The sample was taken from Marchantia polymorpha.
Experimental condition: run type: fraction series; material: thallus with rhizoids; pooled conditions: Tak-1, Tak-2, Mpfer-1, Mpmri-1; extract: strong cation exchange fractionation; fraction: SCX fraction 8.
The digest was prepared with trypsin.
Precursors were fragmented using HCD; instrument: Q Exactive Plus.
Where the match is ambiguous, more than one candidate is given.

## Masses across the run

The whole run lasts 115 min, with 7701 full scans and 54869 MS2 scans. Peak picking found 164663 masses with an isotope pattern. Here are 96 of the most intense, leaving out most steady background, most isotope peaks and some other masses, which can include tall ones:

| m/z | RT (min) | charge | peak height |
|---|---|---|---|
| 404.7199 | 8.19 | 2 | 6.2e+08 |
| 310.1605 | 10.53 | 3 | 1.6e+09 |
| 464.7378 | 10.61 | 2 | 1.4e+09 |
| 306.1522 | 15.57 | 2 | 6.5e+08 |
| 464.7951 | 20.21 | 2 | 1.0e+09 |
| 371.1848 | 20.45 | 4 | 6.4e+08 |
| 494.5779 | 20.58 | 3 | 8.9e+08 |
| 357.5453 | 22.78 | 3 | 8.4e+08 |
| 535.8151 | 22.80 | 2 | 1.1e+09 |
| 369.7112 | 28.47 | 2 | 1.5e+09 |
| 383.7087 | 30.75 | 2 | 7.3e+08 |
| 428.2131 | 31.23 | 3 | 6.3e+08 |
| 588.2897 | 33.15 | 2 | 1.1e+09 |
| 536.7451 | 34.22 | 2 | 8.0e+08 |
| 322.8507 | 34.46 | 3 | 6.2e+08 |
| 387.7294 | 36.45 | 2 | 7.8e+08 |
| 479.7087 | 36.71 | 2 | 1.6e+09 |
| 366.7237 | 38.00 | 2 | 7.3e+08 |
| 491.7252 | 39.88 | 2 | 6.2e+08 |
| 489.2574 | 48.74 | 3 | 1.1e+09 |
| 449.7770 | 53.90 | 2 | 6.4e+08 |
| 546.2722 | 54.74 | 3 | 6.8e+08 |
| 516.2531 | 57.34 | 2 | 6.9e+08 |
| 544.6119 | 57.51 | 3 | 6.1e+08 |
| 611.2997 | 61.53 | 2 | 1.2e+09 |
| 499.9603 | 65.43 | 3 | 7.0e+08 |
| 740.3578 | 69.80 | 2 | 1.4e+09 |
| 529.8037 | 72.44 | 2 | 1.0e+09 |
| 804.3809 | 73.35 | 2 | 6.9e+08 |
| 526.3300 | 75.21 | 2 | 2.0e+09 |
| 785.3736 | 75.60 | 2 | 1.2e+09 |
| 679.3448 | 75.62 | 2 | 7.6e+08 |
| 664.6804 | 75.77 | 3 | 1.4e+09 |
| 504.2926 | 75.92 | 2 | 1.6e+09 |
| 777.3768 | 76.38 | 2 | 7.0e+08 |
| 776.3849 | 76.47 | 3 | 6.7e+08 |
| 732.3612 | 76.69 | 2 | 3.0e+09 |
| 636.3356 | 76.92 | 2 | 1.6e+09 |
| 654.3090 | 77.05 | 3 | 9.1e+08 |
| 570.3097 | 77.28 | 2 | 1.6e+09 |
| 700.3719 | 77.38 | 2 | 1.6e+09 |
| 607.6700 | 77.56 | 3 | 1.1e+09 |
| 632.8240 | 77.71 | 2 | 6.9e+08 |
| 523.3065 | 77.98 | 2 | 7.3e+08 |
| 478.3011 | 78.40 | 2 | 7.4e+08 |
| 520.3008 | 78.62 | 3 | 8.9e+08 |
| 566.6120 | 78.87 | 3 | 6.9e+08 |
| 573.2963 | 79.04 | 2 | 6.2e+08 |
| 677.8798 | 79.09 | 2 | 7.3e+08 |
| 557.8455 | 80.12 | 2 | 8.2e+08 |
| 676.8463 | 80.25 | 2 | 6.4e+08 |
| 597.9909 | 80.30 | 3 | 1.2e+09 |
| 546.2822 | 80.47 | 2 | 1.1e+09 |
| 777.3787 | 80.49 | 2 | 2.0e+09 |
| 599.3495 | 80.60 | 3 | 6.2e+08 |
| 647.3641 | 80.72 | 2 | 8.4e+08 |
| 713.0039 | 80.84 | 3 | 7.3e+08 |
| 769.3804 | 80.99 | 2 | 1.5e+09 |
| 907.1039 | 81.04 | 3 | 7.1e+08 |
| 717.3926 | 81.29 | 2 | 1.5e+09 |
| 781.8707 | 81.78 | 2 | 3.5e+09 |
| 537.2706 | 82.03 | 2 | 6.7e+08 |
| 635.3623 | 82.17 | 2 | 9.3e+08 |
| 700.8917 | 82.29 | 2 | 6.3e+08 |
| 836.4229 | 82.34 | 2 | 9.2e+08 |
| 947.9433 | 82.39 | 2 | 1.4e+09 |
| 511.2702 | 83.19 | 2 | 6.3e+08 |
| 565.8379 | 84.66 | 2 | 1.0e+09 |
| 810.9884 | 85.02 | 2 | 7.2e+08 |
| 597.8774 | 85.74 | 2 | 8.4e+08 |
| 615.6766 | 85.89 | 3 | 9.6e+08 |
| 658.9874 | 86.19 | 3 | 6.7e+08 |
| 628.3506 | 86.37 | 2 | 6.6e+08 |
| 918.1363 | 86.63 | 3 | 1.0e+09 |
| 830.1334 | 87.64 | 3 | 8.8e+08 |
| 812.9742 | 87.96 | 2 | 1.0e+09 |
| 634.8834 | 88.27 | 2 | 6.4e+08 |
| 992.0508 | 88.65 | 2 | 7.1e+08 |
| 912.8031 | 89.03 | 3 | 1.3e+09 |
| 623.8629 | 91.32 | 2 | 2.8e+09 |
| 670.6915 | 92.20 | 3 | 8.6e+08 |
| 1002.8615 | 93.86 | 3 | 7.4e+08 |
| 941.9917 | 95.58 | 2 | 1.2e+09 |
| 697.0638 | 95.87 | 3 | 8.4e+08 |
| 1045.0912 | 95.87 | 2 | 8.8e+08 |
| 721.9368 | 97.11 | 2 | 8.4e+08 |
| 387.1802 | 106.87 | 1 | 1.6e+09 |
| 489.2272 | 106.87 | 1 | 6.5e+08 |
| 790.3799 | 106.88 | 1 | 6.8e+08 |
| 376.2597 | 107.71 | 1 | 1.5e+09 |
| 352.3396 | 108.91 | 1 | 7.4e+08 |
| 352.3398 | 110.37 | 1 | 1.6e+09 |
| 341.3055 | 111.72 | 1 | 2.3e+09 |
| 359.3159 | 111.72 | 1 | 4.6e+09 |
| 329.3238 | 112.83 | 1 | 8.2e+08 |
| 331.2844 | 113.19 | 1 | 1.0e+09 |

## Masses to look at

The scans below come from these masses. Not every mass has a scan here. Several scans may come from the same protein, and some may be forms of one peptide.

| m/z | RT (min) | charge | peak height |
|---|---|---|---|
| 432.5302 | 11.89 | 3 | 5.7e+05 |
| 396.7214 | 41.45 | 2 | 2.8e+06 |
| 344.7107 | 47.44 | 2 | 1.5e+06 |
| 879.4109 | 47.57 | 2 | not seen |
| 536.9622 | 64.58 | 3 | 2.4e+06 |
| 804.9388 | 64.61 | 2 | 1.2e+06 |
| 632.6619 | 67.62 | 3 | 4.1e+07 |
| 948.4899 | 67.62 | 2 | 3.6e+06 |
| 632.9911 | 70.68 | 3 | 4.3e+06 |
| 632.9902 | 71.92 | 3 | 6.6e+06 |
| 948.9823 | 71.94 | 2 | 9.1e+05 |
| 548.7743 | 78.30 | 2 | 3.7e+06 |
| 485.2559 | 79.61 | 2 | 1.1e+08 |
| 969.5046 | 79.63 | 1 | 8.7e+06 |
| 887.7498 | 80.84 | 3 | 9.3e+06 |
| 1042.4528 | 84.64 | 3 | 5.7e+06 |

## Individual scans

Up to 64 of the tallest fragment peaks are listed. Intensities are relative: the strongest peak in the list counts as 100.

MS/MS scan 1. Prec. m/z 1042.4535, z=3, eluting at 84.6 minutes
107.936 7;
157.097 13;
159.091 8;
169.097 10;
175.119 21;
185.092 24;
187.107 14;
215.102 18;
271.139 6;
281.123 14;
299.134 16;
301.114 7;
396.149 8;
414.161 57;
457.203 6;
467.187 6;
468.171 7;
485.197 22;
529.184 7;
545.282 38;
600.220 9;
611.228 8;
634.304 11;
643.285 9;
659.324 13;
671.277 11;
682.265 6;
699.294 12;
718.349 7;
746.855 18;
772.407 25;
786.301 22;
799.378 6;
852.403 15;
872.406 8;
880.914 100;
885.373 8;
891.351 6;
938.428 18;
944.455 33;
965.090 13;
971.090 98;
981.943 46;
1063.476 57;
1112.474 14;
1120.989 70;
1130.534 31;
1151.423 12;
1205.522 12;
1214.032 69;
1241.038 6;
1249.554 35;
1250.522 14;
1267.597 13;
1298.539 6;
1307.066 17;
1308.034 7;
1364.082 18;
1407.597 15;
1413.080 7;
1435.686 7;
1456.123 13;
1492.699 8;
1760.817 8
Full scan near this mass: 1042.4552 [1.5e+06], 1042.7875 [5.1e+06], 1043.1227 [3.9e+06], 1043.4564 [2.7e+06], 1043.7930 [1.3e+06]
Proposed sequence: VDPSNDAWDYSDGPNGPAHWGDLNPSWR
Probability: 99%
From: Alpha-carbonic anhydrase domain-containing protein (MARPO_0109s0051, A0A2R6WCP8)
Fragment matches: 175.12 is y1, 545.28 is y4, 659.32 is y5, 772.41 is y6, 944.46 is y8, 1130.53 is y9, 1267.60 is y10, 634.30 is y10^2+, 1435.69 is y12, 718.35 is y12^2+, 1492.70 is y13, 746.86 is y13^2+, 852.40 is y15^2+, 1760.82 is y16, 880.91 is y16^2+, 938.43 is y17^2+, 981.94 is y18^2+, 1063.48 is y19^2+, 1120.99 is y20^2+, 1214.03 is y21^2+, 1249.55 is y22^2+, 1307.07 is y23^2+, 1364.08 is y24^2+, 1407.60 is y25^2+, 1456.12 is y26^2+, 971.09 is y26^3+, 215.10 is b2, 699.29 is b7, 885.37 is b8, 872.41 is y16-17^2+, 1112.47 is y20-17^2+, 1205.52 is y21-17^2+, 1241.04 is y22-17^2+, 1298.54 is y23-17^2+, 611.23 is b6-17, 682.27 is b7-17, 187.11 is a2, 157.10 is PS-28 internal, 169.10 is PA internal, 185.09 is PS internal, 281.12 is PSN-18 internal, 299.13 is PSN internal, 301.11 is NDA internal, 414.16 is DPSN internal, 485.20 is PSNDA internal, 671.28 is PSNDAW internal, 159.09 is W immonium

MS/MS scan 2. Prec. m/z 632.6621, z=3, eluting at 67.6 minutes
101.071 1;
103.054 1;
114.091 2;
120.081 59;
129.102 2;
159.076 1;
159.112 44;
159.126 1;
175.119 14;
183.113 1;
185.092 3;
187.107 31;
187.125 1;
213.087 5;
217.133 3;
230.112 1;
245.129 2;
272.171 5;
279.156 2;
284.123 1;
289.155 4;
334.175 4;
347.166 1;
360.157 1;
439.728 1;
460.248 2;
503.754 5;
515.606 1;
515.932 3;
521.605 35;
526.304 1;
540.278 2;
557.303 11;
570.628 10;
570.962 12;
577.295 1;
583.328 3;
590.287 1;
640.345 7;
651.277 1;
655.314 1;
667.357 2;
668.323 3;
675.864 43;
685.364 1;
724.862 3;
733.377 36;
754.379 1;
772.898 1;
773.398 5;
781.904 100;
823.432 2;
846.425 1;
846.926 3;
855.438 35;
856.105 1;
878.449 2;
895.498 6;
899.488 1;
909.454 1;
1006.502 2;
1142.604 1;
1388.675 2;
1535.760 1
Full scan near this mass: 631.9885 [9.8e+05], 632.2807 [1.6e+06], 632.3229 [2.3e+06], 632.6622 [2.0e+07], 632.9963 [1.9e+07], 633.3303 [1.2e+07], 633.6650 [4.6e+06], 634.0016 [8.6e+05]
Proposed sequence: SVFPDANNRPIQPLGDR
Probability: 99%
From: Alpha-carbonic anhydrase domain-containing protein (MARPO_0109s0051, A0A2R6WCP8)
Fragment matches: 175.12 is y1, 347.17 is y3, 460.25 is y4, 557.30 is y5, 279.16 is y5^2+, 685.36 is y6, 895.50 is y8, 526.30 is y9^2+, 583.33 is y10^2+, 640.35 is y11^2+, 675.86 is y12^2+, 733.38 is y13^2+, 781.90 is y14^2+, 521.61 is y14^3+, 855.44 is y15^2+, 570.63 is y15^3+, 187.11 is b2, 334.18 is b3, 540.28 is y5-17, 667.36 is y6-18, 724.86 is y13-17^2+, 772.90 is y14-18^2+, 846.43 is y15-18^2+, 846.93 is y15-17^2+, 159.11 is a2, 185.09 is PD-28 internal, 213.09 is PD internal, 217.13 is FP-28 internal, 245.13 is FP internal, 284.12 is PDA internal, 360.16 is FPD internal, 101.07 is Q immonium, 120.08 is F immonium, 570.96 is y15^3+ isotope

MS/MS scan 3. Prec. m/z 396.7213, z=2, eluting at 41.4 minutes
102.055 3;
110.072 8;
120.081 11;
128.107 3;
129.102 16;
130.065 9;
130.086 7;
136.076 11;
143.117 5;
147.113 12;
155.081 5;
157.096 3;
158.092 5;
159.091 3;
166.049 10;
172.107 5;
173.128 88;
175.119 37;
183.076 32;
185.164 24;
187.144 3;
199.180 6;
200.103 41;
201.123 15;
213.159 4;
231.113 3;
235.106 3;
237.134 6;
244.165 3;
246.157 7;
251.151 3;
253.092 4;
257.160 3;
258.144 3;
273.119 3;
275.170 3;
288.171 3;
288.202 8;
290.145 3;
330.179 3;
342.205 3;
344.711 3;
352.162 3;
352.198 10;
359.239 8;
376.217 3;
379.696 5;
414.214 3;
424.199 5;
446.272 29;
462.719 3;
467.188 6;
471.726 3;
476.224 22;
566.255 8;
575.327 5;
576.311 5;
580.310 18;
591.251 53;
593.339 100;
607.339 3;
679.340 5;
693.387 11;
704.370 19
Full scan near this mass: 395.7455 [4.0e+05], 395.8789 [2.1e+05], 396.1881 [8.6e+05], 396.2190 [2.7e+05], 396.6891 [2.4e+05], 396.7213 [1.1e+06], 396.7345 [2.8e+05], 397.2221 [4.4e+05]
Proposed sequence: AQFSLAR
Probability: 99%
From: AMP-activated protein kinase glycogen-binding domain-containing protein (Mp_7g00970, A0AAF6BUW8)
Fragment matches: 175.12 is y1, 246.16 is y2, 359.24 is y3, 446.27 is y4, 593.34 is y5, 200.10 is b2, 158.09 is y1-17, 575.33 is y5-18, 576.31 is y5-17, 288.17 is y5-18^2+, 704.37 is y6-17, 352.20 is y6-18^2+, 183.08 is b2-17, 172.11 is a2, 173.13 is SL-28 internal, 201.12 is SL internal, 235.11 is FS internal, 120.08 is F immonium

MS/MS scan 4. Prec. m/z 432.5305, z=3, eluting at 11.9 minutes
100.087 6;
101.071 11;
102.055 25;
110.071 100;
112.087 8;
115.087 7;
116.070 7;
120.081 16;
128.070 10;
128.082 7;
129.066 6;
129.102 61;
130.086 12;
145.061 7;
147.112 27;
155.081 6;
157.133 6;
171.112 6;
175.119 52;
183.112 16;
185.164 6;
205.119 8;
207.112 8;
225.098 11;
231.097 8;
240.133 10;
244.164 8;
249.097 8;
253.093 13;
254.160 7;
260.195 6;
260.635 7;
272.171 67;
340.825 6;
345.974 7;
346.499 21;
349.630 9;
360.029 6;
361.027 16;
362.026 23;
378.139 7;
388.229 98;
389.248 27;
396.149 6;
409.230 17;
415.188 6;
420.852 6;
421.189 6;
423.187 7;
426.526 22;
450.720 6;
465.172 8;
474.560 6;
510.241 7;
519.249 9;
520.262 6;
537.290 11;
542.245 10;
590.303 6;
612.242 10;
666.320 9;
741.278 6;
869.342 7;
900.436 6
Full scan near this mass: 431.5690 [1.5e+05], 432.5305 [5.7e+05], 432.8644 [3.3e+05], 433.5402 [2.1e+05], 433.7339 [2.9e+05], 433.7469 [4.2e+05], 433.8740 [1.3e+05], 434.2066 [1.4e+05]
Proposed sequence: EEHSFEQHPR
Probability: 99%
From: Protein kinase domain-containing protein (AXG93_1865s1120, A0A176WIU6)
Fragment matches: 175.12 is y1, 272.17 is y2, 409.23 is y3, 205.12 is y3^2+, 537.29 is y4, 900.44 is y7, 450.72 is y7^2+, 519.25 is y8^2+, 346.50 is y8^3+, 396.15 is b3, 254.16 is y2-18, 520.26 is y4-17, 260.64 is y4-17^2+, 510.24 is y8-18^2+, 378.14 is b3-18, 465.17 is b4-18, 612.24 is b5-18, 741.28 is b6-18, 869.34 is b7-18, 102.06 is a1, 231.10 is a2, 426.53 is prec-18^3+, 225.10 is HS internal, 101.07 is Q immonium, 110.07 is H immonium, 112.09 is R-17 immonium, 120.08 is F immonium

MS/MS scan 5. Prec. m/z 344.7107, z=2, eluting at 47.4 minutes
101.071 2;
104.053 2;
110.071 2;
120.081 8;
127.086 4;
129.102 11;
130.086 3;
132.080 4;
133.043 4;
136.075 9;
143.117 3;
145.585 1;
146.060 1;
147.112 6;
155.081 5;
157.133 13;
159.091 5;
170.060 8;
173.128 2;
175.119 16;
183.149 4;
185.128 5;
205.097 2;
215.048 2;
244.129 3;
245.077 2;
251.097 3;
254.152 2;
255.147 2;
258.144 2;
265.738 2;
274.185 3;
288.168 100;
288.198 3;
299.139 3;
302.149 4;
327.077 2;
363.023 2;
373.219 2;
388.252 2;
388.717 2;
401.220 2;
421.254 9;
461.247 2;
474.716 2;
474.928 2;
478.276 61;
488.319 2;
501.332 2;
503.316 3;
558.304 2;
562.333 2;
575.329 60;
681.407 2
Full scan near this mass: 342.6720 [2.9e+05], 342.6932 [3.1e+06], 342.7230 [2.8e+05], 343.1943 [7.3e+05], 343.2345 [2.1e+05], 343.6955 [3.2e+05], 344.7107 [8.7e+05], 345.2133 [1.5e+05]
Proposed sequence: no reliable match

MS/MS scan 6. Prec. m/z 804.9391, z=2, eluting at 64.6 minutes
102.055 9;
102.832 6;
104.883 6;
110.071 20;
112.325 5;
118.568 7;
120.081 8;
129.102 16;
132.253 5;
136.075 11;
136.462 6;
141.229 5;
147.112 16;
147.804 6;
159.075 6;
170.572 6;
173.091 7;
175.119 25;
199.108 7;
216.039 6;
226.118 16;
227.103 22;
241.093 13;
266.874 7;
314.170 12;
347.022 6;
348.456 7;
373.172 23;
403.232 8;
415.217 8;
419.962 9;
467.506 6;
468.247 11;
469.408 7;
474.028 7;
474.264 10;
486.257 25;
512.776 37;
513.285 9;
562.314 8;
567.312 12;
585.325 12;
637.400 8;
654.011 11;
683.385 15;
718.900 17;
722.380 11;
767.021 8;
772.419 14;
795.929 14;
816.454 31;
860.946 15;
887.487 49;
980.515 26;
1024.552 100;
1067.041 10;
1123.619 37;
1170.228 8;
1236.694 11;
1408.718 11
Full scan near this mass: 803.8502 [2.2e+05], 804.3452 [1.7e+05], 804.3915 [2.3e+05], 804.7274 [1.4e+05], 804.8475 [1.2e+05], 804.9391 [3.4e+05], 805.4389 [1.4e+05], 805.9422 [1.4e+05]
Proposed sequence: ATAELVHATQLAVER
Probability: 99%
From: AMP-activated protein kinase glycogen-binding domain-containing protein (Mp_7g00970, A0AAF6BUW8)
Fragment matches: 175.12 is y1, 403.23 is y3, 474.26 is y4, 816.45 is y7, 887.49 is y8, 1024.55 is y9, 512.78 is y9^2+, 1123.62 is y10, 562.31 is y10^2+, 1236.69 is y11, 683.39 is y12^2+, 718.90 is y13^2+, 173.09 is b2, 373.17 is b4, 486.26 is b5, 585.33 is b6, 722.38 is b7, 226.12 is b3-18, 468.25 is b5-18, 567.31 is b6-18, 795.93 is prec-18^2+, 314.17 is AEL internal, 415.22 is TAEL internal, 102.06 is E immonium, 110.07 is H immonium

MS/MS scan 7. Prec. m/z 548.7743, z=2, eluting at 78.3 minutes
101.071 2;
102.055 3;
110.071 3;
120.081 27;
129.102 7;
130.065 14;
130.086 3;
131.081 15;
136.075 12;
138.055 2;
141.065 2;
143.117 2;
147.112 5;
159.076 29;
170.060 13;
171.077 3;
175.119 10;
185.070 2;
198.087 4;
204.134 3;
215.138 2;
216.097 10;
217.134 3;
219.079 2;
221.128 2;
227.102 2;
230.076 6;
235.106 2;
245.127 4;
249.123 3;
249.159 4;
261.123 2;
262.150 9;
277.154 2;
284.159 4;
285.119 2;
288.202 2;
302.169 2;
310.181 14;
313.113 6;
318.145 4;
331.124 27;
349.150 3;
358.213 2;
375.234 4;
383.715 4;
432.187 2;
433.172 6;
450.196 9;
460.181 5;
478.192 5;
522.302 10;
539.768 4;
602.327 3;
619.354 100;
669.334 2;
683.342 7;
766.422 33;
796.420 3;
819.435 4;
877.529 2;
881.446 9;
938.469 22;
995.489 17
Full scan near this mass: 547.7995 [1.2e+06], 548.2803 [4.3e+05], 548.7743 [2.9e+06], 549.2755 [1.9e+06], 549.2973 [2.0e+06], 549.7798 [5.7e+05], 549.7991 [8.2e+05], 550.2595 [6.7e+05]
Proposed sequence: TGGDFPFLSR
Probability: 99%
From: Maspardin (AXG93_948s1240, A0A176VIW2)
Fragment matches: 175.12 is y1, 262.15 is y2, 375.23 is y3, 522.30 is y4, 619.35 is y5, 310.18 is y5^2+, 766.42 is y6, 383.72 is y6^2+, 881.45 is y7, 938.47 is y8, 995.49 is y9, 159.08 is b2, 216.10 is b3, 331.12 is b4, 478.19 is b5, 245.13 is y2-17, 602.33 is y5-17, 141.07 is b2-18, 198.09 is b3-18, 313.11 is b4-18, 460.18 is b5-18, 131.08 is a2, 450.20 is a5, 539.77 is prec-18^2+, 230.08 is GGD internal, 358.21 is PFL internal, 120.08 is F immonium

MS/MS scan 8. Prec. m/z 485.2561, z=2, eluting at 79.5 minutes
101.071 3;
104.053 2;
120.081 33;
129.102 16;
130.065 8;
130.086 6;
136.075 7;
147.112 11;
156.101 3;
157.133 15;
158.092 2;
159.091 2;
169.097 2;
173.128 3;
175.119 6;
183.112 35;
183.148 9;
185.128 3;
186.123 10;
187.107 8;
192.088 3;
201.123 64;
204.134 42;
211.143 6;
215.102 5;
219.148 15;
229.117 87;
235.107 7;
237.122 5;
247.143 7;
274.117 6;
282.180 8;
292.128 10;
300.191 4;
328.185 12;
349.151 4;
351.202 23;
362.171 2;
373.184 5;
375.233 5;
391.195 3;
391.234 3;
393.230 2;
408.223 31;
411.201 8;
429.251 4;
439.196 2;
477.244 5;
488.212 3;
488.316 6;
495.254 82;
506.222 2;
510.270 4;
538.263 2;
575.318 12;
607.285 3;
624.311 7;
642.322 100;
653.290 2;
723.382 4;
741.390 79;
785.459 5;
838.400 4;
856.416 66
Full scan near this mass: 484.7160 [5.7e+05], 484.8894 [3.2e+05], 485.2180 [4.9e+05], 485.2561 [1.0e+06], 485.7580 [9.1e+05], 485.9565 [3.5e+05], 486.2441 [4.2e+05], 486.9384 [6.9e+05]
Proposed sequence: LDVFSGFGK
Probability: 99%
From: Adenylosuccinate synthetase, chloroplastic (PURA, A0A176VFQ6)
Fragment matches: 147.11 is y1, 204.13 is y2, 351.20 is y3, 408.22 is y4, 495.25 is y5, 642.32 is y6, 741.39 is y7, 856.42 is y8, 229.12 is b2, 328.19 is b3, 129.10 is y1-18, 130.09 is y1-17, 186.12 is y2-18, 187.11 is y2-17, 391.20 is y4-17, 477.24 is y5-18, 624.31 is y6-18, 723.38 is y7-18, 838.40 is y8-18, 201.12 is a2, 300.19 is a3, 215.10 is DV internal, 219.15 is VF-28 internal, 235.11 is FS internal, 247.14 is VF internal, 274.12 is FSG-18 internal, 292.13 is FSG internal, 349.15 is SGFG internal, 362.17 is DVF internal, 439.20 is FSGF internal, 120.08 is F immonium

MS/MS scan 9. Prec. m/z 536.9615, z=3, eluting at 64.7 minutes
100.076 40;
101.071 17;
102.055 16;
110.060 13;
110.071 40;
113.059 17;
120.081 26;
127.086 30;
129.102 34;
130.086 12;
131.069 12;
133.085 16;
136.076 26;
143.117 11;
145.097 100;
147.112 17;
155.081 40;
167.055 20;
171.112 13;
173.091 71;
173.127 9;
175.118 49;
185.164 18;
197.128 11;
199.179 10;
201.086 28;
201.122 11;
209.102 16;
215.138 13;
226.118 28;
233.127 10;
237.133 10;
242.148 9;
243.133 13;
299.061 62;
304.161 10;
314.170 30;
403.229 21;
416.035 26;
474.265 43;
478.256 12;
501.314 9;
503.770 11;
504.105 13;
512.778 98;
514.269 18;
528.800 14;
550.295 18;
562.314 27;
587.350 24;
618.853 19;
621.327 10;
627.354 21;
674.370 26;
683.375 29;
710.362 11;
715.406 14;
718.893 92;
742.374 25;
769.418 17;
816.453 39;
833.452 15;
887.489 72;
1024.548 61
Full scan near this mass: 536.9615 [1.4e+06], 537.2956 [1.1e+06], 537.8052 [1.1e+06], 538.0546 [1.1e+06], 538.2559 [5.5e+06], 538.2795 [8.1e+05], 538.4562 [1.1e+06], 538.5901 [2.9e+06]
The same neutral mass as scan 6, at another charge and at about the same time. The peaks in common include scan 6's y4, y7, y8, y9, y9^2+, y10^2+, y12^2+ and y13^2+.
Proposed sequence: ATAELVHATQLAVER
Probability: 99%
From: AMP-activated protein kinase glycogen-binding domain-containing protein (Mp_7g00970, A0AAF6BUW8)
Fragment matches: 175.12 is y1, 304.16 is y2, 403.23 is y3, 474.27 is y4, 587.35 is y5, 715.41 is y6, 816.45 is y7, 887.49 is y8, 1024.55 is y9, 512.78 is y9^2+, 562.31 is y10^2+, 618.85 is y11^2+, 683.38 is y12^2+, 718.89 is y13^2+, 769.42 is y14^2+, 173.09 is b2, 503.77 is y9-18^2+, 674.37 is y12-18^2+, 155.08 is b2-18, 226.12 is b3-18, 145.10 is a2, 143.12 is AV-28 internal, 171.11 is AV internal, 201.09 is AE internal, 209.10 is HA internal, 215.14 is EL-28 internal, 237.13 is VH internal, 242.15 is QL internal, 243.13 is EL internal, 314.17 is AEL internal, 101.07 is Q immonium, 102.06 is E immonium, 110.07 is H immonium

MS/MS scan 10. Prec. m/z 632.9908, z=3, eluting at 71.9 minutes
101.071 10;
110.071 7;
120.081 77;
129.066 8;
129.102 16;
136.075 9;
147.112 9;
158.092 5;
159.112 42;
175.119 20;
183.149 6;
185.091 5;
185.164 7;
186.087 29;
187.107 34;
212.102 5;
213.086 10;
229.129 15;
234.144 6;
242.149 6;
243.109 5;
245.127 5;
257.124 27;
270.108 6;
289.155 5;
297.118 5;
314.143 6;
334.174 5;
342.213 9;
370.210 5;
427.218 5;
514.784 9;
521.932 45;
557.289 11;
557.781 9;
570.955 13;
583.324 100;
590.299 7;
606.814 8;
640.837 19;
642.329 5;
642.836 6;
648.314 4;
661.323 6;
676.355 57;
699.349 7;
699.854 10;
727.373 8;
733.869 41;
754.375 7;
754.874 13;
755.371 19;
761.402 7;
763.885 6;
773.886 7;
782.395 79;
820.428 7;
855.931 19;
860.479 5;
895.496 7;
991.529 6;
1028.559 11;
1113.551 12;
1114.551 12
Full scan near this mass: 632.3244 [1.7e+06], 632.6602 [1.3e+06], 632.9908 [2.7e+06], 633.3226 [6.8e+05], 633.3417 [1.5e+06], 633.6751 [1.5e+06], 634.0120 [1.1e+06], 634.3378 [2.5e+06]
Compared with scan 2, this peptide measures about 0.99 Da heavier. The peaks in common include that scan's b2, b3, y1, y8 and y10^2+. Moved by the same mass, divided by the ion's charge: that scan's y11^2+ to 640.84, y12^2+ to 676.36, y13^2+ to 733.87, y14^2+ to 782.40, y14^3+ to 521.93.
Proposed sequence: SVFPDAN[Deamidated]NRPIQPLGDR
Probability: 95%
From: Alpha-carbonic anhydrase domain-containing protein (MARPO_0109s0051, A0A2R6WCP8)
Fragment matches: 175.12 is y1, 895.50 is y8, 583.32 is y10^2+, 640.84 is y11^2+, 676.36 is y12^2+, 733.87 is y13^2+, 782.40 is y14^2+, 521.93 is y14^3+, 855.93 is y15^2+, 570.96 is y15^3+, 187.11 is b2, 334.17 is b3, 158.09 is y1-17, 773.89 is y14-17^2+, 159.11 is a2, 185.09 is PD-28 internal, 213.09 is PD internal, 242.15 is IQ internal, 245.13 is FP internal, 101.07 is Q immonium, 120.08 is F immonium

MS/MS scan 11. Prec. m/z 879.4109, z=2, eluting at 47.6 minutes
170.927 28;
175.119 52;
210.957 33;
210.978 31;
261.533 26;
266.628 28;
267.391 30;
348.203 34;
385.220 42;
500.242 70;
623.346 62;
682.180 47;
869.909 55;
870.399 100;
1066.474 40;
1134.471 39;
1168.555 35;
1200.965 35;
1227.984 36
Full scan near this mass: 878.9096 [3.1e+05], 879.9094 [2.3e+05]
Proposed sequence: RLDDSSSGSNDSTLFR at M+1
Probability: 85%
Not ruled out: something unlisted (15%)
From: Maspardin (AXG93_948s1240, A0A176VIW2)
Fragment matches: 175.12 is y1, 623.35 is y5, 385.22 is b3, 500.24 is b4, 1134.47 is b11, 1066.47 is y10-17, 869.91 is prec-18^2+, 870.40 is prec-17^2+

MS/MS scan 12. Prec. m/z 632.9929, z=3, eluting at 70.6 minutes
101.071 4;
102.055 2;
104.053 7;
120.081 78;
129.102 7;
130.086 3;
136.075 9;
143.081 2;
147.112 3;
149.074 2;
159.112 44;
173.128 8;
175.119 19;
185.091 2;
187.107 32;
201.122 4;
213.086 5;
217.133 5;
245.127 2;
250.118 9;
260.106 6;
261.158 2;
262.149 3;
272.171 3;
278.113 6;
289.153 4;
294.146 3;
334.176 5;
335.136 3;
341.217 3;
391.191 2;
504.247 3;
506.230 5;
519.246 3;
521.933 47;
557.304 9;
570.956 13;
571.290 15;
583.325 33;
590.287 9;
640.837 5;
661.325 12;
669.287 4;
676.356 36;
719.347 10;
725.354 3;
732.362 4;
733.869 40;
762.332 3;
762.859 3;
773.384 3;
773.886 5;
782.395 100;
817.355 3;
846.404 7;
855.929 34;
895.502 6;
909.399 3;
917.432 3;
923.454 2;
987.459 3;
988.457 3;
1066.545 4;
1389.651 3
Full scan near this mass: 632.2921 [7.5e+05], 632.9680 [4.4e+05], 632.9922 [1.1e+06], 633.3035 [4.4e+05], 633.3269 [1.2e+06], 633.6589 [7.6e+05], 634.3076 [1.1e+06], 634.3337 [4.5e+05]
Same precursor as scan 10. The peaks in common include scan 10's y10^2+, y11^2+, y12^2+, y13^2+, y14^2+, y14^3+, y15^2+ and y15^3+.
Proposed sequence: SVFPDAN[Deamidated]NRPIQPLGDR
Probability: 95%
From: Alpha-carbonic anhydrase domain-containing protein (MARPO_0109s0051, A0A2R6WCP8)
Fragment matches: 175.12 is y1, 557.30 is y5, 895.50 is y8, 583.33 is y10^2+, 640.84 is y11^2+, 676.36 is y12^2+, 733.87 is y13^2+, 782.40 is y14^2+, 521.93 is y14^3+, 855.93 is y15^2+, 570.96 is y15^3+, 187.11 is b2, 334.18 is b3, 725.35 is y13-17^2+, 773.38 is y14-18^2+, 773.89 is y14-17^2+, 159.11 is a2, 185.09 is PD-28 internal, 213.09 is PD internal, 217.13 is FP-28 internal, 245.13 is FP internal, 101.07 is Q immonium, 120.08 is F immonium, 571.29 is y15^3+ isotope

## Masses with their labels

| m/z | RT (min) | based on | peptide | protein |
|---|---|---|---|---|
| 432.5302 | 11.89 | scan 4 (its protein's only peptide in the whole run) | EEHSFEQHPR | Protein kinase domain-containing protein (A0A176WIU6) (rests on one peptide) |
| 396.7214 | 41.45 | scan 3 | AQFSLAR | AMP-activated protein kinase glycogen-binding domain-containing protein (A0AAF6BUW8) |
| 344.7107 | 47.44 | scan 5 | unknown | - |
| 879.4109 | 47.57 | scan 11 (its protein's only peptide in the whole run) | RLDDSSSGSNDSTLFR at M+1 | Maspardin (A0A176VIW2) (rests on one peptide) |
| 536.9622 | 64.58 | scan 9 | ATAELVHATQLAVER | AMP-activated protein kinase glycogen-binding domain-containing protein (A0AAF6BUW8) |
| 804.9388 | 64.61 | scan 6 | ATAELVHATQLAVER | AMP-activated protein kinase glycogen-binding domain-containing protein (A0AAF6BUW8) |
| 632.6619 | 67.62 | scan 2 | SVFPDANNRPIQPLGDR | Alpha-carbonic anhydrase domain-containing protein (A0A2R6WCP8) |
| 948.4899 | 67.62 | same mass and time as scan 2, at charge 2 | SVFPDANNRPIQPLGDR | Alpha-carbonic anhydrase domain-containing protein (A0A2R6WCP8) |
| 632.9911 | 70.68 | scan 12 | SVFPDAN[Deamidated]NRPIQPLGDR | Alpha-carbonic anhydrase domain-containing protein (A0A2R6WCP8) |
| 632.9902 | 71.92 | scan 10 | SVFPDAN[Deamidated]NRPIQPLGDR | Alpha-carbonic anhydrase domain-containing protein (A0A2R6WCP8) |
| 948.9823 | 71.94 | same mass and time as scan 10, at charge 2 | SVFPDAN[Deamidated]NRPIQPLGDR | Alpha-carbonic anhydrase domain-containing protein (A0A2R6WCP8) |
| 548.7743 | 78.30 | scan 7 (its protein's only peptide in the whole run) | TGGDFPFLSR | Maspardin (A0A176VIW2) (rests on one peptide) |
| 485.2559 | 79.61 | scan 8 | LDVFSGFGK | PURA |
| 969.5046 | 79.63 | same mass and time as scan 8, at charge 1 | LDVFSGFGK | PURA |
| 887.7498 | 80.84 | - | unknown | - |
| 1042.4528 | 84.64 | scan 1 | VDPSNDAWDYSDGPNGPAHWGDLNPSWR | Alpha-carbonic anhydrase domain-containing protein (A0A2R6WCP8) |

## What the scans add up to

- Scans 1, 2, 10 and 12: 2 peptides of Alpha-carbonic anhydrase domain-containing protein (MARPO_0109s0051, A0A2R6WCP8). These scans cover residues 93-120 and 305-321 of its 330 residues.
- Scans 3, 6 and 9: 2 peptides of AMP-activated protein kinase glycogen-binding domain-containing protein (Mp_7g00970, A0AAF6BUW8). These scans cover residues 431-437 and 440-454 of its 560 residues.
- Scans 7 and 11: 2 peptides of Maspardin (AXG93_948s1240, A0A176VIW2). These scans cover residues 249-258 and 322-337 of its 410 residues.